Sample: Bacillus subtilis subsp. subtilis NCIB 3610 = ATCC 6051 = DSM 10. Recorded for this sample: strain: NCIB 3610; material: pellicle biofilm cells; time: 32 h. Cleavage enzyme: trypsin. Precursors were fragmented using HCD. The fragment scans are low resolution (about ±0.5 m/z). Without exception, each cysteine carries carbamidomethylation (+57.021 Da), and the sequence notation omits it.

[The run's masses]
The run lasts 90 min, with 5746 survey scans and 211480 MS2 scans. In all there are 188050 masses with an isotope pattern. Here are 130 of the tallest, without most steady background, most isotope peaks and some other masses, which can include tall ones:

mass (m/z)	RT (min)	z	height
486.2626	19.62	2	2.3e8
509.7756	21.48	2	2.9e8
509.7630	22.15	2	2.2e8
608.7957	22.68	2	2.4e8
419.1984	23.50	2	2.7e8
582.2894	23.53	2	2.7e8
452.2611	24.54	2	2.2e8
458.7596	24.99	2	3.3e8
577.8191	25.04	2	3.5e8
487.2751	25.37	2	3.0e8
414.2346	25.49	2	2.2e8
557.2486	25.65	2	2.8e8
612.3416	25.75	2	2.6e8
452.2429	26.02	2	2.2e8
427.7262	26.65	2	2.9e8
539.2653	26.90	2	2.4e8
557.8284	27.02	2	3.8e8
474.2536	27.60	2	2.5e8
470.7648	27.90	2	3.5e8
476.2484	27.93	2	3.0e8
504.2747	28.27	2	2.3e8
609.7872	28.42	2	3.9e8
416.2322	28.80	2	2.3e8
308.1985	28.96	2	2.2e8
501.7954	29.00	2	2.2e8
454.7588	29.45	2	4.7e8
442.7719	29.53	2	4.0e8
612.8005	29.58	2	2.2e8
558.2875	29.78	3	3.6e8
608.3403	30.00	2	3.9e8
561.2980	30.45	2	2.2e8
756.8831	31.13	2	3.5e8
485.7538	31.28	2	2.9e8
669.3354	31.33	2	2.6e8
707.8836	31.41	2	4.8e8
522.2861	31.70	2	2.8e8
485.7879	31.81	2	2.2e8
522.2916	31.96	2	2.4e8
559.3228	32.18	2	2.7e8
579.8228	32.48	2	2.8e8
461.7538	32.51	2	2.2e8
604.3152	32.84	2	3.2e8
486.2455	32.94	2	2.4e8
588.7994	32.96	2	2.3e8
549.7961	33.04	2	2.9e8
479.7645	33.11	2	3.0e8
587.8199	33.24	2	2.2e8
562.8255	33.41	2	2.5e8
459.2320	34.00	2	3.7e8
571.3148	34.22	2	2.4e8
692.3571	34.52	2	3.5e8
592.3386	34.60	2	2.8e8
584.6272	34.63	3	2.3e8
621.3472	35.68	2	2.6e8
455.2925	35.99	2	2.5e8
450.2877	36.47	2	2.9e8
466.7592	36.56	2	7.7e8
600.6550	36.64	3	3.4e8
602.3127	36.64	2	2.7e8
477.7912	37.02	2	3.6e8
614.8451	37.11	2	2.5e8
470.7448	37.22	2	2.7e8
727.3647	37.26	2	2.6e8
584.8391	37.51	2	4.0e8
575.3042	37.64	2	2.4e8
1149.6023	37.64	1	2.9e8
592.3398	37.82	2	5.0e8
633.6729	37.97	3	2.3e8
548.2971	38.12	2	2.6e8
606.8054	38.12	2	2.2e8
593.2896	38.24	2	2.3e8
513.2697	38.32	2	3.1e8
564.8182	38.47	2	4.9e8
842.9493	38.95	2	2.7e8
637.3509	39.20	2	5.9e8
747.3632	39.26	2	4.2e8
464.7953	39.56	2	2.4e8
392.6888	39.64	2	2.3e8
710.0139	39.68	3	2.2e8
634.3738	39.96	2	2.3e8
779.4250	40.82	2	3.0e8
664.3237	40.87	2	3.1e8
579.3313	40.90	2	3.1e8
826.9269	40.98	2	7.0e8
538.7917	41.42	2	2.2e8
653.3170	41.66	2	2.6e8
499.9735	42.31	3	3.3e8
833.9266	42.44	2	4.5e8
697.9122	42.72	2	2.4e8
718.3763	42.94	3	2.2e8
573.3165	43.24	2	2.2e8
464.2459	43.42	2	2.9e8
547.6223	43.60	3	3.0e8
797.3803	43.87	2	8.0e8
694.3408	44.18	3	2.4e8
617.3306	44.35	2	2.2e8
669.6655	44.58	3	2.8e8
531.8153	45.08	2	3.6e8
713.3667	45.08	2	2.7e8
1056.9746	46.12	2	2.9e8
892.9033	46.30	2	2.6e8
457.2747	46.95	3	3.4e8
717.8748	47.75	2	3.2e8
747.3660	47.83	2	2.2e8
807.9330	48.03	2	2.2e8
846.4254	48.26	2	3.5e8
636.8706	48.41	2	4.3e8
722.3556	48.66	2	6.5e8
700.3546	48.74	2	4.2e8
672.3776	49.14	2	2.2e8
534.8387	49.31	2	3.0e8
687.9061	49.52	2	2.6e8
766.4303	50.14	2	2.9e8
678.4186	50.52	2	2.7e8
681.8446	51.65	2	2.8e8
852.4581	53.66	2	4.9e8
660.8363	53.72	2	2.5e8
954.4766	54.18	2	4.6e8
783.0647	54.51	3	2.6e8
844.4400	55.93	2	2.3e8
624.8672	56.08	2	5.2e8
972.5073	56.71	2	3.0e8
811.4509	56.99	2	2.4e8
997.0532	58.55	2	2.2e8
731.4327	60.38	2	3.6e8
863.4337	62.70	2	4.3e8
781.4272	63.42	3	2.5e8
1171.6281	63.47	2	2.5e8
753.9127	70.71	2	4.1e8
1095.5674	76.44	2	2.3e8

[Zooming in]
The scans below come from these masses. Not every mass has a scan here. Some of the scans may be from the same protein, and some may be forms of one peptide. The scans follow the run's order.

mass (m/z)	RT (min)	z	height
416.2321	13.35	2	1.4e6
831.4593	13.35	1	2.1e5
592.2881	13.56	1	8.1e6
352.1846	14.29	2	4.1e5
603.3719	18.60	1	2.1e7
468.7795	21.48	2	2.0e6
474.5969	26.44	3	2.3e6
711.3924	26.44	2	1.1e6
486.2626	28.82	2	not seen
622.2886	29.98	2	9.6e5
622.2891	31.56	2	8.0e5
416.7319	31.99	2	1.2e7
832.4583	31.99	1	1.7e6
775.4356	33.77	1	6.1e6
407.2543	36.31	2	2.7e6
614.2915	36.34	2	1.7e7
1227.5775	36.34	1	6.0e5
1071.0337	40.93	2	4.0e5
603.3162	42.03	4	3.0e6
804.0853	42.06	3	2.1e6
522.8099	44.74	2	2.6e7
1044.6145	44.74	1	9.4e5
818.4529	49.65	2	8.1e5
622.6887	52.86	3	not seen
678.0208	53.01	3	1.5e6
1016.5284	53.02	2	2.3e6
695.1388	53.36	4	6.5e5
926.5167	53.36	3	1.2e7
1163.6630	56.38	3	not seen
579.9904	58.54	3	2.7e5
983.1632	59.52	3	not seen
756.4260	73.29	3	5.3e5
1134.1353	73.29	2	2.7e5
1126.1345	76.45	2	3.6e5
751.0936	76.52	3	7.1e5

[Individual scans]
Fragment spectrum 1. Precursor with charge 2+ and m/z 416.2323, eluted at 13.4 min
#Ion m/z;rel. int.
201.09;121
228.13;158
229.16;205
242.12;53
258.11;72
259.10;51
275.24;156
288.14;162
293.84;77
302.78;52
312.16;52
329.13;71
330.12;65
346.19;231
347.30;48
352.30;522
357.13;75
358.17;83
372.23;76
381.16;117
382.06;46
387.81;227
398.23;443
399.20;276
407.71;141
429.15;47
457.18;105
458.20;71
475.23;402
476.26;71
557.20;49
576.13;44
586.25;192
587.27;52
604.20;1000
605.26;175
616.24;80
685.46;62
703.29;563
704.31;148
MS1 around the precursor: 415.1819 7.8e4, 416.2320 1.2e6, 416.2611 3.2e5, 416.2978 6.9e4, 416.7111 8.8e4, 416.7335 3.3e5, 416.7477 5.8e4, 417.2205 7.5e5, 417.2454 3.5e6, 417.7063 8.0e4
Best candidate: GAVEEAKK (0.99)
Peak labels:
275.24 → y2+
346.19 → y3+
475.23 → y4+
604.20 → y5+
302.78 → y5++
703.29 → y6+
352.30 → y6++
387.81 → y7++
228.13 → b3+
357.13 → b4+
557.20 → b6+
258.11 → y2-NH3+
457.18 → y4-H2O+
229.16 → y4-H2O++
586.25 → y5-H2O+
476.26 → y4+ iso1
605.26 → y5+ iso1
704.31 → y6+ iso1

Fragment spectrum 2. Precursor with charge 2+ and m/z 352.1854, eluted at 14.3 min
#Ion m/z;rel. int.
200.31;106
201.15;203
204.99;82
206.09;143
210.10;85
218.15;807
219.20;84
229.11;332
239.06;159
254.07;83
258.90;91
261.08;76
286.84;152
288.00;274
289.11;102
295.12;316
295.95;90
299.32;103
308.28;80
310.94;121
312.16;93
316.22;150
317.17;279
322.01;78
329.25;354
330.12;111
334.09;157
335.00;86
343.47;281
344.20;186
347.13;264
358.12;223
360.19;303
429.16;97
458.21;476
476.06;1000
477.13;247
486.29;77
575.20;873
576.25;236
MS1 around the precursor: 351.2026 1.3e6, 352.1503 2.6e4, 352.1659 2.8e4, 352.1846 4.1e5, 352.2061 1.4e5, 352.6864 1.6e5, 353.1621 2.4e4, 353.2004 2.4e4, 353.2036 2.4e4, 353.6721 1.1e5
Compared with scan 1, the neutral mass is about 128.09 Da lighter. Moved by the same mass: scan 1's y3+ to 218.15 (y2+ here), y4+ to 347.13 (y3+ here), y5+ to 476.06 (y4+ here), y6+ to 575.20 (y5+ here).
Best candidate: GAVEEAK (0.70)
Peak labels:
218.15 → y2+
347.13 → y3+
476.06 → y4+
575.20 → y5+
486.29 → b5+
210.10 → b3-H2O+
477.13 → y4+ iso1
576.25 → y5+ iso1

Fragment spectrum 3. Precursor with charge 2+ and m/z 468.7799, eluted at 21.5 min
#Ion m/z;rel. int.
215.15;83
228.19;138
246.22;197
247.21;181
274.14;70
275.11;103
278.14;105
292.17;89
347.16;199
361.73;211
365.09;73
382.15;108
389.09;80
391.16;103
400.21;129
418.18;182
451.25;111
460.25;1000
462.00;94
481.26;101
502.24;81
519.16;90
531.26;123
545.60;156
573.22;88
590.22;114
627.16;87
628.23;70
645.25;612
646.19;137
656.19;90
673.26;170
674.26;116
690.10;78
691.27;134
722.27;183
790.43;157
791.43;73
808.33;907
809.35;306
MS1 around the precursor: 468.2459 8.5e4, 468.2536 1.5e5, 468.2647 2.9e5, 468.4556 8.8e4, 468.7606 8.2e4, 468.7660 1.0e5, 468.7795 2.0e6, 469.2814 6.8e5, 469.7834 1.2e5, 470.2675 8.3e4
Best candidate: KYNLATVK (0.99)
Peak labels:
246.22 → y2+
347.16 → y3+
418.18 → y4+
531.26 → y5+
645.25 → y6+
808.33 → y7+
292.17 → b2+
519.16 → b4+
590.22 → b5+
691.27 → b6+
790.43 → b7+
400.21 → y4-H2O+
274.14 → b2-H2O+
275.11 → b2-NH3+
389.09 → b3-NH3+
502.24 → b4-NH3+
573.22 → b5-NH3+
673.26 → b6-H2O+
646.19 → y6+ iso1
809.35 → y7+ iso1

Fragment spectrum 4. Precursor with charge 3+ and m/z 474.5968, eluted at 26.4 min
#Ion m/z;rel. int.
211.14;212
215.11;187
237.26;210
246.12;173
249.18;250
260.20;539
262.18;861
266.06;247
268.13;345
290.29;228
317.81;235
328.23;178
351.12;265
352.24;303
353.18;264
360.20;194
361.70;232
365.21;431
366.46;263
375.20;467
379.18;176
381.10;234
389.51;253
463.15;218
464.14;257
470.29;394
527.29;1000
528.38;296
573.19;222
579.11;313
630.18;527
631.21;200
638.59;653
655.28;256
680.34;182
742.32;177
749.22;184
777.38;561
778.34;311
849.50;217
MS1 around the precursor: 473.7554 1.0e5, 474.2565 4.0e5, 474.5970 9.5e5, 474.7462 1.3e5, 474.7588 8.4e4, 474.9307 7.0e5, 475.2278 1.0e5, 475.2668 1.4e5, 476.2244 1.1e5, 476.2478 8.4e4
Best candidate: VQHVDTSQGPLLK (0.99)
Peak labels:
260.20 → y2+
470.29 → y4+
527.29 → y5+
655.28 → y6+
328.23 → y6++
742.32 → y7+
365.21 → b3+
464.14 → b4+
579.11 → b5+
290.29 → b5++
680.34 → b6+
638.59 → b12++
211.14 → b2-NH3+
375.20 → b7-H2O++
528.38 → y5+ iso1

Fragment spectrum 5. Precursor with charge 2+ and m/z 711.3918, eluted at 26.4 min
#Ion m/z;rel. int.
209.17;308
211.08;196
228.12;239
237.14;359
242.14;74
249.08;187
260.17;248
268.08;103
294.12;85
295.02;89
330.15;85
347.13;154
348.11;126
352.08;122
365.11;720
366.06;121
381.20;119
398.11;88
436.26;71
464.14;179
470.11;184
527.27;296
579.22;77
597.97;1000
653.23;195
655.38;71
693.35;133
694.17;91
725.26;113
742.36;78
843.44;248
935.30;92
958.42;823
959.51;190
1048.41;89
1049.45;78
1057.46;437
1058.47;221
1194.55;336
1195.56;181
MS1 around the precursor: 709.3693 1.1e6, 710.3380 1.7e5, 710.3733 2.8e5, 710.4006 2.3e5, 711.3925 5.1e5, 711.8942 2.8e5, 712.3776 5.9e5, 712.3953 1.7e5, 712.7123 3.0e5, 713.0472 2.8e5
Same neutral mass as scan 4, at another charge and at about the same time. Shared peaks include that scan's b3+, b4+, b5+, y2+, y4+, y5+, y6+ and y7+.
Best candidate: VQHVDTSQGPLLK (0.99)
Peak labels:
260.17 → y2+
470.11 → y4+
527.27 → y5+
655.38 → y6+
742.36 → y7+
843.44 → y8+
958.42 → y9+
1057.46 → y10+
1194.55 → y11+
597.97 → y11++
228.12 → b2+
365.11 → b3+
464.14 → b4+
579.22 → b5+
1049.45 → b10+
242.14 → y2-H2O+
725.26 → y7-NH3+
211.08 → b2-NH3+
347.13 → b3-H2O+
935.30 → b9-NH3+
436.26 → a4+
366.06 → b3+ iso1
959.51 → y9+ iso1
1058.47 → y10+ iso1
1195.56 → y11+ iso1

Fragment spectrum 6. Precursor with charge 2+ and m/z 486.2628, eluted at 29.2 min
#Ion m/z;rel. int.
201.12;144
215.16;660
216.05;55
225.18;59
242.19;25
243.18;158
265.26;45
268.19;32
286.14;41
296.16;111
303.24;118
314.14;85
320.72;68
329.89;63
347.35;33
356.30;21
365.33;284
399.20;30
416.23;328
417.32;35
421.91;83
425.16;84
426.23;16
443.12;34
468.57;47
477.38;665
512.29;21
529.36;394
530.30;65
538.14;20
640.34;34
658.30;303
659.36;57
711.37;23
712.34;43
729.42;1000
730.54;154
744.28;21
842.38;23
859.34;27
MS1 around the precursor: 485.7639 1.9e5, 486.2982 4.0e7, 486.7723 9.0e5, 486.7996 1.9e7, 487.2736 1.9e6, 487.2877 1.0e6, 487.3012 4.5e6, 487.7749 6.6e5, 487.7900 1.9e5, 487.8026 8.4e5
Best candidate: NQISPDGLK (0.90)
Peak labels:
529.36 → y5+
265.26 → y5++
729.42 → y7+
365.33 → y7++
243.18 → b2+
356.30 → b3+
443.12 → b4+
242.19 → y2-H2O+
711.37 → y7-H2O+
225.18 → b2-H2O+
425.16 → b4-H2O+
215.16 → a2+
477.38 → parent-H2O++
530.30 → y5+ iso1
730.54 → y7+ iso1

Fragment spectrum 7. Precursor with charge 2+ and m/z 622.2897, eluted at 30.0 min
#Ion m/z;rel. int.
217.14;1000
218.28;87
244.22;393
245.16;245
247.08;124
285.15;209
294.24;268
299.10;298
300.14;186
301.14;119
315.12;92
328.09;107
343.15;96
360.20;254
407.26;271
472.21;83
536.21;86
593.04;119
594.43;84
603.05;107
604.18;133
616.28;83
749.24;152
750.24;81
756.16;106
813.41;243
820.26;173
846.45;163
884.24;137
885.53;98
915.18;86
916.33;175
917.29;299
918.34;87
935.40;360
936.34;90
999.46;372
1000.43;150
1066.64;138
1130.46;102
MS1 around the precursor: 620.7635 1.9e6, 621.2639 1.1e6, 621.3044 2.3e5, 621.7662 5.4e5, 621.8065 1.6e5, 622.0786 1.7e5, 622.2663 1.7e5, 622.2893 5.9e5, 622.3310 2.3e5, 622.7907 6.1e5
Best candidate: IMDAGGYEIM(ox)K (0.99)
Peak labels:
294.24 → y2+
407.26 → y3+
536.21 → y4+
813.41 → y7+
999.46 → y9+
1130.46 → y10+
245.16 → b2+
360.20 → b3+
217.14 → a2+
1000.43 → y9+ iso1

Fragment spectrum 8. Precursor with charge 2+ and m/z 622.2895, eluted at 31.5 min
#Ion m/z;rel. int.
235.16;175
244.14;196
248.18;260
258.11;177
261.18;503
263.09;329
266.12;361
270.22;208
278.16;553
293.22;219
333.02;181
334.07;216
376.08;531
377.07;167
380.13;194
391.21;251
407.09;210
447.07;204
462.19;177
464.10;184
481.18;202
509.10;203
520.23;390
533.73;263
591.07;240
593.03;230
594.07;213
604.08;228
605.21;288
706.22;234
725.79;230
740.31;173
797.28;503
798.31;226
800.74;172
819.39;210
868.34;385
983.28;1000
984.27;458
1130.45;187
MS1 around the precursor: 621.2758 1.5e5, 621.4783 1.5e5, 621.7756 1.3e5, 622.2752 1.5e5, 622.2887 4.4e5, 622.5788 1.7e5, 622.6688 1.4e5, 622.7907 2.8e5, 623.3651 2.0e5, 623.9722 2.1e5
Best candidate: IM(ox)DAGGYEIMK (0.99)
Peak labels:
278.16 → y2+
391.21 → y3+
520.23 → y4+
740.31 → y6+
797.28 → y7+
868.34 → y8+
983.28 → y9+
1130.45 → y10+
261.18 → b2+
376.08 → b3+
447.07 → b4+
706.22 → b7-H2O+
377.07 → b3+ iso1
798.31 → y7+ iso1
984.27 → y9+ iso1

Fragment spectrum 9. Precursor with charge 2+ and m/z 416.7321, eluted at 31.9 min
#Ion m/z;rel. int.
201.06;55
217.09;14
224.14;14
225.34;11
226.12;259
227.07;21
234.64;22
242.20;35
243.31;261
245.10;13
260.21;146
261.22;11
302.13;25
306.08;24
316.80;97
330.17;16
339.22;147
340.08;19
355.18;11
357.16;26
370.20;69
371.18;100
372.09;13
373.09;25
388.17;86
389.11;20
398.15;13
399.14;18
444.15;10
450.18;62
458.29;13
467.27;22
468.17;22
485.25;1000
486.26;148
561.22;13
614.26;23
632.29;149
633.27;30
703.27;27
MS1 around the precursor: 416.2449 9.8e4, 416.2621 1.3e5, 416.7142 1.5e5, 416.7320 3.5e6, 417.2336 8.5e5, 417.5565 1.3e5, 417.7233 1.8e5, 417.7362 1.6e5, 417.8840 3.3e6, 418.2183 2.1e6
Best candidate: EAFPQLK (0.90)
Peak labels:
260.21 → y2+
388.17 → y3+
485.25 → y4+
243.31 → y4++
632.29 → y5+
316.80 → y5++
703.27 → y6+
201.06 → b2+
242.20 → y2-H2O+
370.20 → y3-H2O+
371.18 → y3-NH3+
467.27 → y4-H2O+
468.17 → y4-NH3+
614.26 → y5-H2O+
372.09 → y3-NH3+ iso1
389.11 → y3+ iso1
486.26 → y4+ iso1
633.27 → y5+ iso1

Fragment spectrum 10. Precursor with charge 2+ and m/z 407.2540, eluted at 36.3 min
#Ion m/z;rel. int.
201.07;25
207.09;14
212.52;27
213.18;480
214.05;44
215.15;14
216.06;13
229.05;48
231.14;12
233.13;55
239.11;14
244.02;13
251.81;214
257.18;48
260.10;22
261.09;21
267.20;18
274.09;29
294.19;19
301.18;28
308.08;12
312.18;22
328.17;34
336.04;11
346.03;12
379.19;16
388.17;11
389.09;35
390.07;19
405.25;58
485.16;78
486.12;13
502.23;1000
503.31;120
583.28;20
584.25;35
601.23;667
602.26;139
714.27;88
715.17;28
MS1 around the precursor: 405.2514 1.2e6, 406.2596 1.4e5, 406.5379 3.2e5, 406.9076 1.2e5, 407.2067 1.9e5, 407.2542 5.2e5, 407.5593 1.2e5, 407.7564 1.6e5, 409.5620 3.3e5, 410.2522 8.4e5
Best candidate: VIVPMVR (0.99)
Peak labels:
274.09 → y2+
405.25 → y3+
502.23 → y4+
251.81 → y4++
601.23 → y5+
301.18 → y5++
714.27 → y6+
213.18 → b2+
312.18 → b3+
257.18 → y2-NH3+
485.16 → y4-NH3+
584.25 → y5-NH3+
486.12 → y4-NH3+ iso1
503.31 → y4+ iso1
602.26 → y5+ iso1
715.17 → y6+ iso1

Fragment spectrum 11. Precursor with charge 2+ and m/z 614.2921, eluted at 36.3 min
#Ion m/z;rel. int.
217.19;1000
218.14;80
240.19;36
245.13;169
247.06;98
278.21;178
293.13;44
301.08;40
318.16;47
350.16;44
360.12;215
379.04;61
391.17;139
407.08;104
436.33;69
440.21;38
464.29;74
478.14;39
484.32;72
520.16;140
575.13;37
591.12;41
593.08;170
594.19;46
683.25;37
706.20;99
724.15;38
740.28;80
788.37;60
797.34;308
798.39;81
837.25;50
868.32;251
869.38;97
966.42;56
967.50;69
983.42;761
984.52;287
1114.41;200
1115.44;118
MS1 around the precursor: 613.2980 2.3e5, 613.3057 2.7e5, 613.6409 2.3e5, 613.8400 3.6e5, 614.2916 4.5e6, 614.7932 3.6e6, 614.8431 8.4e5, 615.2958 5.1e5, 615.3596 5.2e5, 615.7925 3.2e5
Compared with scan 8, this peptide measures about 15.99 Da lighter. Shared peaks include scan 8's y2+, y3+, y4+, y6+, y7+, y8+ and y9+. Shifted by that mass: scan 8's b2+ to 245.13, b3+ to 360.12, y10+ to 1114.41.
Best candidate: IMDAGGYEIMK (0.99)
Peak labels:
278.21 → y2+
391.17 → y3+
520.16 → y4+
683.25 → y5+
740.28 → y6+
797.34 → y7+
868.32 → y8+
983.42 → y9+
1114.41 → y10+
245.13 → b2+
360.12 → b3+
837.25 → b8+
966.42 → y9-NH3+
217.19 → a2+
798.39 → y7+ iso1
869.38 → y8+ iso1
984.52 → y9+ iso1
1115.44 → y10+ iso1

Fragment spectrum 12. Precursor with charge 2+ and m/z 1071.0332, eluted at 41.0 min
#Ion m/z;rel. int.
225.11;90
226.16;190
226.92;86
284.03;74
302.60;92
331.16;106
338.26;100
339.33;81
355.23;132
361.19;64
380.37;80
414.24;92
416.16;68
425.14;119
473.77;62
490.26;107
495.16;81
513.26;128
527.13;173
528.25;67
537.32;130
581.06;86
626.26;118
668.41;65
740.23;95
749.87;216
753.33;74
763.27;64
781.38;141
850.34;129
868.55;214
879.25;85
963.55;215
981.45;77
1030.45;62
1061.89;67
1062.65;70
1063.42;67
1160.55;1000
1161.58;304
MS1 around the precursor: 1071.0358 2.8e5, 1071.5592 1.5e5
Best candidate: ISTAATVHSIPALEMEEADR (0.90)
Peak labels:
361.19 → y3+
490.26 → y4+
879.25 → y7+
1160.55 → y10+
581.06 → y10++
781.38 → b8+
868.55 → b9+
981.45 → b10+
284.03 → b3-H2O+
355.23 → b4-H2O+
527.13 → b6-H2O+
626.26 → b7-H2O+
763.27 → b8-H2O+
850.34 → b9-H2O+
963.55 → b10-H2O+
416.16 → a5+
753.33 → a8+
528.25 → b6-H2O+ iso1
1161.58 → y10+ iso1

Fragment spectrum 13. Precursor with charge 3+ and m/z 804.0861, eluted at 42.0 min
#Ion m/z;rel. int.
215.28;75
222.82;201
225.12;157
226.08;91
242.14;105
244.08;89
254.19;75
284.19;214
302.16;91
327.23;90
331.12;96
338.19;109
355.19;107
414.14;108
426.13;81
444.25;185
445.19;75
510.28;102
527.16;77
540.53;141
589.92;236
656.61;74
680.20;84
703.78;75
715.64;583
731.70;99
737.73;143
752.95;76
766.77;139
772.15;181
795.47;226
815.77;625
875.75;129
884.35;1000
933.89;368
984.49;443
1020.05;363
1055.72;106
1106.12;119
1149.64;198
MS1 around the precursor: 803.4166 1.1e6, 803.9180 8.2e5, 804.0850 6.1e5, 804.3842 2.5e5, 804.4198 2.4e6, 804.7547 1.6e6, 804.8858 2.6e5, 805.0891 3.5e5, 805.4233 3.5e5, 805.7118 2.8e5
Best candidate: ISTAATVHSIPALEMEEADRLR (0.99)
Peak labels:
510.28 → y8++
715.64 → y12++
772.15 → y13++
815.77 → y14++
884.35 → y15++
589.92 → y15+++
933.89 → y16++
656.61 → y17+++
680.20 → y18+++
703.78 → y19+++
737.73 → y20+++
766.77 → y21+++
302.16 → b3+
1149.64 → b12+
284.19 → b3-H2O+
355.19 → b4-H2O+
527.16 → b6-H2O+
752.95 → b15-H2O++
222.82 → y3++ or b5++
444.25 → y3+ or b5+

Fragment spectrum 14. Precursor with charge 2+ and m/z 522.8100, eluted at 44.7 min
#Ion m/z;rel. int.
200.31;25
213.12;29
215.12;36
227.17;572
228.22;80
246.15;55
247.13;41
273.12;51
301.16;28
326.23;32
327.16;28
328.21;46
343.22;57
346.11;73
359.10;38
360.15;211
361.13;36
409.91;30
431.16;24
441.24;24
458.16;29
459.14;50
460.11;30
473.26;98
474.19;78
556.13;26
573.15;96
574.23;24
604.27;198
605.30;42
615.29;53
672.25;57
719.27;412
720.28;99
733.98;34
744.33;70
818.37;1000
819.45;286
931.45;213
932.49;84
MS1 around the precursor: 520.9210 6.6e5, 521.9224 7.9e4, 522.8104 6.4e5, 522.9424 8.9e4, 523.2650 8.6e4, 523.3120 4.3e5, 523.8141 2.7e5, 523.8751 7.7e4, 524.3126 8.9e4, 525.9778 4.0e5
Best candidate: ILVDMINVK (0.99)
Peak labels:
246.15 → y2+
360.15 → y3+
473.26 → y4+
604.27 → y5+
719.27 → y6+
818.37 → y7+
931.45 → y8+
227.17 → b2+
326.23 → b3+
441.24 → b4+
343.22 → y3-NH3+
361.13 → y3+ iso1
605.30 → y5+ iso1
720.28 → y6+ iso1
819.45 → y7+ iso1
932.49 → y8+ iso1

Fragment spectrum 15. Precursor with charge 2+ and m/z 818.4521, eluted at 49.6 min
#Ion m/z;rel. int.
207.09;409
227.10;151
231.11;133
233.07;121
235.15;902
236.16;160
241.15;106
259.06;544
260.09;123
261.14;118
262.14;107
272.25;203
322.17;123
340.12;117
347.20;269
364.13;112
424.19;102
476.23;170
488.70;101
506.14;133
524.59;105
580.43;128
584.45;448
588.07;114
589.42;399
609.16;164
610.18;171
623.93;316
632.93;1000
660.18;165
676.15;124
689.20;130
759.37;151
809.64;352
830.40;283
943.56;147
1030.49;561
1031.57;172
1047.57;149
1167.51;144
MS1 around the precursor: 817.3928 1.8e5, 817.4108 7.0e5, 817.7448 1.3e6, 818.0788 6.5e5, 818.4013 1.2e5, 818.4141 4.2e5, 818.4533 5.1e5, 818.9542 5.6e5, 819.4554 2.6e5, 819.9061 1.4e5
Best candidate: EEIPHSIAVAIESIK (0.99)
Peak labels:
347.20 → y3+
476.23 → y4+
589.42 → y5+
660.18 → y6+
759.37 → y7+
830.40 → y8+
943.56 → y9+
1030.49 → y10+
1167.51 → y11+
584.45 → y11++
632.93 → y12++
259.06 → b2+
488.70 → b9++
1047.57 → b10+
623.93 → y12-H2O++
241.15 → b2-H2O+
588.07 → b5-H2O+
231.11 → a2+
809.64 → parent-H2O++
1031.57 → y10+ iso1

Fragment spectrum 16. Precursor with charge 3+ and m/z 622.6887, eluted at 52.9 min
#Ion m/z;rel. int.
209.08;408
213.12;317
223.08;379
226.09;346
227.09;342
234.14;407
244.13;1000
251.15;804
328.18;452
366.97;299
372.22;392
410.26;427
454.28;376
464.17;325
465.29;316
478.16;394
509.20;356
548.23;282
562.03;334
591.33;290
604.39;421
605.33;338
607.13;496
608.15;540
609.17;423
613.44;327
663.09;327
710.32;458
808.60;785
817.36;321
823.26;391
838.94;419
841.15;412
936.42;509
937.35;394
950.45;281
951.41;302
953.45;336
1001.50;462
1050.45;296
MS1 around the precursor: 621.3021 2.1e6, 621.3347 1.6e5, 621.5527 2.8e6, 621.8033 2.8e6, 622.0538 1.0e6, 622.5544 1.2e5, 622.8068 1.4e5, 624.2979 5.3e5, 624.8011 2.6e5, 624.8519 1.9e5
Best candidate: IHPDQLLLLIDEYRK (0.99)
Peak labels:
710.32 → y5+
823.26 → y6+
936.42 → y7+
808.60 → y13++
251.15 → b2+
591.33 → b5+
817.36 → b7+
223.08 → a2+

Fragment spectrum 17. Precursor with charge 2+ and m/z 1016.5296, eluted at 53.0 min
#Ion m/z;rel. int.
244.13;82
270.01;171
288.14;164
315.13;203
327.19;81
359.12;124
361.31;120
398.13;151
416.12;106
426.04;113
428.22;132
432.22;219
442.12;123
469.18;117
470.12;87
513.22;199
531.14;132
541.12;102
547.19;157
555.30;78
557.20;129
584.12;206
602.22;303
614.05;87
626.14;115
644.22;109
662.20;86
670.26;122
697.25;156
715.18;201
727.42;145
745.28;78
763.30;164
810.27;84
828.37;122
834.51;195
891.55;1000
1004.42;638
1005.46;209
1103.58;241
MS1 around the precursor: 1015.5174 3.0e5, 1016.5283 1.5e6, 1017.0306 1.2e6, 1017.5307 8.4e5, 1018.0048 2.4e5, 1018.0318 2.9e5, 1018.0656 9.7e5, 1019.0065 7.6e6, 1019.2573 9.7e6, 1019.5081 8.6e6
Best candidate: ASEAGADIITVLGATDDATIK (0.99)
Peak labels:
361.31 → y3+
432.22 → y4+
547.19 → y5+
662.20 → y6+
763.30 → y7+
834.51 → y8+
891.55 → y9+
1004.42 → y10+
1103.58 → y11+
288.14 → b3+
359.12 → b4+
416.12 → b5+
602.22 → b7+
715.18 → b8+
828.37 → b9+
745.28 → y7-H2O+
270.01 → b3-H2O+
398.13 → b5-H2O+
469.18 → b6-H2O+
584.12 → b7-H2O+
697.25 → b8-H2O+
810.27 → b9-H2O+
1005.46 → y10+ iso1

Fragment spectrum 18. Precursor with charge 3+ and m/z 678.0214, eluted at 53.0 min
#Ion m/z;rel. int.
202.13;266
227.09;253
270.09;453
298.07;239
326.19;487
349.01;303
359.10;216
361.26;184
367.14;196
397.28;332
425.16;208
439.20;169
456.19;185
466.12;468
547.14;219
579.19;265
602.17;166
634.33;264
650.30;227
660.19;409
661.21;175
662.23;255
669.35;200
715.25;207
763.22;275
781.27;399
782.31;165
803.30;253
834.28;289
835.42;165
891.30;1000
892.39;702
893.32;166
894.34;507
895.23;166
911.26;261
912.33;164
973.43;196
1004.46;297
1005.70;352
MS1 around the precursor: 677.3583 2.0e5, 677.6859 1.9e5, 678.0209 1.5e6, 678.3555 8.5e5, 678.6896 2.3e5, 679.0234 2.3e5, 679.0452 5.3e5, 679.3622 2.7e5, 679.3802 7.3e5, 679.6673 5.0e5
The same neutral mass as scan 17, in a different charge state and at about the same time. Shared peaks include that scan's b8+, y3+, y5+, y6+, y7+, y8+, y9+ and y10+.
Best candidate: ASEAGADIITVLGATDDATIK (0.99)
Peak labels:
361.26 → y3+
547.14 → y5+
662.23 → y6+
763.22 → y7+
834.28 → y8+
891.30 → y9+
1004.46 → y10+
359.10 → b4+
602.17 → b7+
715.25 → b8+
650.30 → y13-H2O++
456.19 → b10-H2O++
835.42 → y8+ iso1
892.39 → y9+ iso1

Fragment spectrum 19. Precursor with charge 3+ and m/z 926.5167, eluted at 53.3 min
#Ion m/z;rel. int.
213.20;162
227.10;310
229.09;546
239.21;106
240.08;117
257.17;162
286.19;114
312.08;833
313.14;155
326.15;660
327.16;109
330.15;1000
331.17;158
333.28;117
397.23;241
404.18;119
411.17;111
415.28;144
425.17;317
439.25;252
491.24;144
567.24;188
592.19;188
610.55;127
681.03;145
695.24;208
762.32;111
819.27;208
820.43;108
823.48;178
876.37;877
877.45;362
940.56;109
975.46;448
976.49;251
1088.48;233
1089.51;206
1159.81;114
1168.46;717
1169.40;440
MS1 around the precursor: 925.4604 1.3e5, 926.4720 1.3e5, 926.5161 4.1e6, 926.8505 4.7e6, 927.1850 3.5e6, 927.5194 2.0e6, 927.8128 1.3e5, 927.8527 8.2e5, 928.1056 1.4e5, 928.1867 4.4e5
Best candidate: LDTLPEVIQQKPDLVIVGGGITSAADK (0.90)
Peak labels:
404.18 → y4+
491.24 → y5+
592.19 → y6+
762.32 → y8+
819.27 → y9+
876.37 → y10+
975.46 → y11+
1088.48 → y12+
1168.46 → y23++
229.09 → b2+
330.15 → b3+
312.08 → b3-H2O+
425.17 → b4-H2O+
820.43 → y9+ iso1
877.45 → y10+ iso1
976.49 → y11+ iso1

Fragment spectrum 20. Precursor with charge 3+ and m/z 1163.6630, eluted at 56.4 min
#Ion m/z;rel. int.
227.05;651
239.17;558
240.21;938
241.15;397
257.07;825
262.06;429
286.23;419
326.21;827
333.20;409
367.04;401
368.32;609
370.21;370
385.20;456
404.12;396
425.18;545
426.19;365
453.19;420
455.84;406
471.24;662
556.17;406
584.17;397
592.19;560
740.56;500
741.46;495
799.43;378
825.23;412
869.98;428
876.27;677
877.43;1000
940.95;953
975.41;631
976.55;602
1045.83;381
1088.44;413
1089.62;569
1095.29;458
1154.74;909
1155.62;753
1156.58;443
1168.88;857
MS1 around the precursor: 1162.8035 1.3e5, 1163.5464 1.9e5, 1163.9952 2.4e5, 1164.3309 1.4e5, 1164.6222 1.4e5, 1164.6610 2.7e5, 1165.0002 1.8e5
Compared with scan 19, the neutral mass is about 711.44 Da heavier. Shared peaks include scan 19's y4+, y6+, y10+, y11+ and y12+.
Best candidate: TAIAGGIKLDTLPEVIQQKPDLVIVGGGITSAADK (0.90)
Peak labels:
262.06 → y2+
333.20 → y3+
404.12 → y4+
592.19 → y6+
876.27 → y10+
975.41 → y11+
1088.44 → y12+
286.23 → b3+
471.24 → b6+
584.17 → b7+
1154.74 → b12+
740.56 → b15++
1095.29 → b21++
453.19 → b6-H2O+
1155.62 → b12+ iso1

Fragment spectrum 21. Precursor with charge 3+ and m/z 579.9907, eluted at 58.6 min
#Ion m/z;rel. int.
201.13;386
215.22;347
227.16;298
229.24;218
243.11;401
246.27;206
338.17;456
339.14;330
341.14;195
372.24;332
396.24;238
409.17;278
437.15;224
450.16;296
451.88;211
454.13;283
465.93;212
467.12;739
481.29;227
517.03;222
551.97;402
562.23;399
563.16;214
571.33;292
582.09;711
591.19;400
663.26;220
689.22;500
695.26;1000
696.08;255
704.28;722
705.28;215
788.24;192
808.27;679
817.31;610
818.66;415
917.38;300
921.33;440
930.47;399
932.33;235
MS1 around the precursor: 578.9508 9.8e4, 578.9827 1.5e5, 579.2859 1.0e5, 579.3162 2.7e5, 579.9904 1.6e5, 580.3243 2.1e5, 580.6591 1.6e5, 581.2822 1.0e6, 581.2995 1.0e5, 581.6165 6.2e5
Relative to scan 16, the neutral mass is about 128.09 Da lighter. Recurring here: that scan's b5+ and b7+. Moved by the same mass: that scan's y5+ to 582.09 (y4+ here), y6+ to 695.26 (y5+ here), y7+ to 808.27 (y6+ here).
Best candidate: IHPDQLLLLIDEYR (0.99)
Peak labels:
338.17 → y2+
467.12 → y3+
582.09 → y4+
695.26 → y5+
808.27 → y6+
921.33 → y7+
591.19 → b5+
704.28 → b6+
817.31 → b7+
409.17 → b7++
930.47 → b8+
465.93 → b8++
450.16 → y3-NH3+
705.28 → b6+ iso1

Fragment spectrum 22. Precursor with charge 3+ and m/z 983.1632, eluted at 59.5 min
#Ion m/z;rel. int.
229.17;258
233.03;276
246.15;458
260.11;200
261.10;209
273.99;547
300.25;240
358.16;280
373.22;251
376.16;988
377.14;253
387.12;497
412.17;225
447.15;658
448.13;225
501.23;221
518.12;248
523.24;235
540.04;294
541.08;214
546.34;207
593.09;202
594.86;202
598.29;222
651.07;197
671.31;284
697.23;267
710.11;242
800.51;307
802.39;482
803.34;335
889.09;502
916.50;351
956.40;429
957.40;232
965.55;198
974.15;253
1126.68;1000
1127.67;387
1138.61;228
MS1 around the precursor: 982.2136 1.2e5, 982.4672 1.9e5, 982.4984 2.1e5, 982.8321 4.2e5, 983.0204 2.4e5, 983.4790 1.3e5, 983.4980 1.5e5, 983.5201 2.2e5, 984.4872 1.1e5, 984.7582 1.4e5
Best candidate: unassigned

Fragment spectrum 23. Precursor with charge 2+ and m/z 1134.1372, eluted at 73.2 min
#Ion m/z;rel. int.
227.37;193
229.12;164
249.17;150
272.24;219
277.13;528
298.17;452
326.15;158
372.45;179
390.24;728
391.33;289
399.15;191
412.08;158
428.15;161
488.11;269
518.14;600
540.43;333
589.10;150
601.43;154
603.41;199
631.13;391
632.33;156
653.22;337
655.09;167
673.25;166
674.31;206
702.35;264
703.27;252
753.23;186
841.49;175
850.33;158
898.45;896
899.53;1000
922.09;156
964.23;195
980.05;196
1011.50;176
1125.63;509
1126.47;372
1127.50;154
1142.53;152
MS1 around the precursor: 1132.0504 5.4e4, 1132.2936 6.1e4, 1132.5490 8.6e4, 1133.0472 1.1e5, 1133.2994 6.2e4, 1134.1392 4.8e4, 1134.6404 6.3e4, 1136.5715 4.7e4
Best candidate: M(ox)ELQLALDLVNIPEAIELVK (0.99)
Peak labels:
488.11 → y4+
601.43 → y5+
898.45 → y8+
1011.50 → y9+
1125.63 → y10+
277.13 → b2+
390.24 → b3+
518.14 → b4+
631.13 → b5+
702.35 → b6+
1142.53 → b10+
229.12 → y2-NH3+
249.17 → a2+
674.31 → a6+
1126.47 → y10+ iso1

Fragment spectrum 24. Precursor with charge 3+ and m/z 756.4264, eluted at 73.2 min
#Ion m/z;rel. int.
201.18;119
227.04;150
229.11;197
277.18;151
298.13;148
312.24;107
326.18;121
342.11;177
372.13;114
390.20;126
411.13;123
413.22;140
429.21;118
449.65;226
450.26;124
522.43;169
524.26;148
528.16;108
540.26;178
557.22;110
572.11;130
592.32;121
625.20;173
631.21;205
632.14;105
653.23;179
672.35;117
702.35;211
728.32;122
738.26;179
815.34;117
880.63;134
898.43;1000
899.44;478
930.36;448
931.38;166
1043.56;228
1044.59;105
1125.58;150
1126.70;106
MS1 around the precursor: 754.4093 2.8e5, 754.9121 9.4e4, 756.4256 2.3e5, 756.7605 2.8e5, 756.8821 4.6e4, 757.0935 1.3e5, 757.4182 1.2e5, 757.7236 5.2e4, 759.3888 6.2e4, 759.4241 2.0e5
Same neutral mass as scan 23, in a different charge state and at about the same time. Shared peaks include scan 23's b2+, b3+, b5+, b6+, y8+ and y10+.
Best candidate: M(ox)ELQLALDLVNIPEAIELVK (0.99)
Peak labels:
672.35 → y6+
898.43 → y8+
1125.58 → y10+
277.18 → b2+
390.20 → b3+
631.21 → b5+
702.35 → b6+
815.34 → b7+
930.36 → b8+
1043.56 → b9+
572.11 → b10++
229.11 → y2-NH3+
342.11 → y3-NH3+
372.13 → b3-H2O+
632.14 → b5+ iso1
899.44 → y8+ iso1
931.38 → b8+ iso1
1044.59 → b9+ iso1
1126.70 → y10+ iso1

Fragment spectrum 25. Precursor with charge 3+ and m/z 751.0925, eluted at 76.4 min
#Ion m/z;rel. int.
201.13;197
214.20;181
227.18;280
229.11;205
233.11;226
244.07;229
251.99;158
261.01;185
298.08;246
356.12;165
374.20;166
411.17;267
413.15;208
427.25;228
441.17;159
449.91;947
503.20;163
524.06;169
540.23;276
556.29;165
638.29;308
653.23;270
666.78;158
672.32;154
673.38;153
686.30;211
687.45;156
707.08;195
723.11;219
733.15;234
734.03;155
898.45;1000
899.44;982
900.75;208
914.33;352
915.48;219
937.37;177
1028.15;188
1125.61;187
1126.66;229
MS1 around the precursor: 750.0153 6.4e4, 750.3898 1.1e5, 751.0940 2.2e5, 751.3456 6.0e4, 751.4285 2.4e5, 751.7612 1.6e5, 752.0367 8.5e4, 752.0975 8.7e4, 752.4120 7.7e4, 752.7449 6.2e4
Compared with scan 24, the neutral mass is about 16.00 Da lighter. Recurring here: that scan's y6+, y8+ and y10+. Shifted by that mass: that scan's b2+ to 261.01, b3+ to 374.20, b6+ to 686.30, b8+ to 914.33.
Best candidate: MELQLALDLVNIPEAIELVK (0.90)
Peak labels:
672.32 → y6+
898.45 → y8+
449.91 → y8++
1125.61 → y10+
261.01 → b2+
374.20 → b3+
686.30 → b6+
914.33 → b8+
1126.66 → b10+
229.11 → y2-NH3+
356.12 → b3-H2O+
233.11 → a2+
915.48 → b8+ iso1

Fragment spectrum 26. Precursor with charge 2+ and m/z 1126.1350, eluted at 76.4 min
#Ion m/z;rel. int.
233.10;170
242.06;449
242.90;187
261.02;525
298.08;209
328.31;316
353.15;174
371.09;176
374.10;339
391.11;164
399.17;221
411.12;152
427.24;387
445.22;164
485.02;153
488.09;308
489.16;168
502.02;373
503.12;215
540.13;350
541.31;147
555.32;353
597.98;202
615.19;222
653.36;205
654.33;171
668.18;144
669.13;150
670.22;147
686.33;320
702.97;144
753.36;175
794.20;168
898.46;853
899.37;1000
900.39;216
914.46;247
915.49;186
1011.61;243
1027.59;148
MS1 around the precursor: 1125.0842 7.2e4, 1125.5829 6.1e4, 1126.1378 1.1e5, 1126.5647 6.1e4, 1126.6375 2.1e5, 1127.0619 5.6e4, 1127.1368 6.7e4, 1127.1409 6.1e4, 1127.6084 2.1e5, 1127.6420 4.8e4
Same neutral mass as scan 25, in a different charge state and at about the same time. The peaks in common include that scan's b2+, b3+, b6+, b8+ and y8+.
Best candidate: MELQLALDLVNIPEAIELVK (0.99)
Peak labels:
488.09 → y4+
898.46 → y8+
1011.61 → y9+
261.02 → b2+
374.10 → b3+
502.02 → b4+
615.19 → b5+
686.33 → b6+
914.46 → b8+
1027.59 → b9+
485.02 → b4-NH3+
668.18 → b6-H2O+
669.13 → b6-NH3+
233.10 → a2+

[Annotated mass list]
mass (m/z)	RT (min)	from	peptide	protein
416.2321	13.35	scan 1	GAVEEAKK	hxlA
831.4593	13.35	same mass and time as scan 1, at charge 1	GAVEEAKK	hxlA
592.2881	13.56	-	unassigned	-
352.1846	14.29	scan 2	GAVEEAK (uncertain)	hxlA, if the peptide is right
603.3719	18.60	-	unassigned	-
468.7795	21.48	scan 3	KYNLATVK	ydbS
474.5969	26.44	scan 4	VQHVDTSQGPLLK	ydbS
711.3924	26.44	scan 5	VQHVDTSQGPLLK	ydbS
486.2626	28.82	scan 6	NQISPDGLK	ydbS
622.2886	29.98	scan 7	IMDAGGYEIM(ox)K	hxlA
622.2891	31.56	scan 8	IM(ox)DAGGYEIMK	hxlA
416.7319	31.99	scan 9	EAFPQLK	hxlA
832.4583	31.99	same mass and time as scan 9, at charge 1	EAFPQLK	hxlA
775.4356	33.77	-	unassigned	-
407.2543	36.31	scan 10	VIVPMVR	ydbS
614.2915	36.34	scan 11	IMDAGGYEIMK	hxlA
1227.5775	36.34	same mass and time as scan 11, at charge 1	IMDAGGYEIMK	hxlA
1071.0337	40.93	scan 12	ISTAATVHSIPALEMEEADR	ydbS
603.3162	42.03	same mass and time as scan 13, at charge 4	ISTAATVHSIPALEMEEADRLR	ydbS
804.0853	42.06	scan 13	ISTAATVHSIPALEMEEADRLR	ydbS
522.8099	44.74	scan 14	ILVDMINVK	hxlA
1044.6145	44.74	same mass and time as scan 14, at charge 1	ILVDMINVK	hxlA
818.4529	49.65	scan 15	EEIPHSIAVAIESIK	era
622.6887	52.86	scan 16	IHPDQLLLLIDEYRK	era
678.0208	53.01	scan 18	ASEAGADIITVLGATDDATIK	hxlA
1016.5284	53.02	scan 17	ASEAGADIITVLGATDDATIK	hxlA
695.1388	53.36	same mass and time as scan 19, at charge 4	LDTLPEVIQQKPDLVIVGGGITSAADK	hxlA
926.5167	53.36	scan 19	LDTLPEVIQQKPDLVIVGGGITSAADK	hxlA
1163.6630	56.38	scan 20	TAIAGGIKLDTLPEVIQQKPDLVIVGGGITSAADK	hxlA
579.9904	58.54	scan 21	IHPDQLLLLIDEYR	era
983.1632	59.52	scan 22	unassigned	-
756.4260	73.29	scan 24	M(ox)ELQLALDLVNIPEAIELVK	hxlA
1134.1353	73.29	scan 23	M(ox)ELQLALDLVNIPEAIELVK	hxlA
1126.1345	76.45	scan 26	MELQLALDLVNIPEAIELVK	hxlA
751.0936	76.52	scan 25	MELQLALDLVNIPEAIELVK	hxlA

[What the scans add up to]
- Scans 1, 7, 8, 9, 11, 14, 17, 18, 19, 20, 23, 24, 25 and 26: 8 peptides of 3-hexulose-6-phosphate synthase (hxlA, P42405). These scans cover residues 1-20, 49-55, 62-101, 106-114 and 162-196 of its 210 residues. Scan 2 may belong here too.
- Scans 3, 4, 5, 6, 10, 12 and 13: 6 peptides of UPF0699 transmembrane protein YdbS (ydbS, P96615). These scans cover residues 7-15 and 96-145 of its 159 residues.
- Scans 15, 16 and 21: 3 peptides of GTPase Era (era, P42182). These scans cover residues 129-143 and 207-221 of its 301 residues.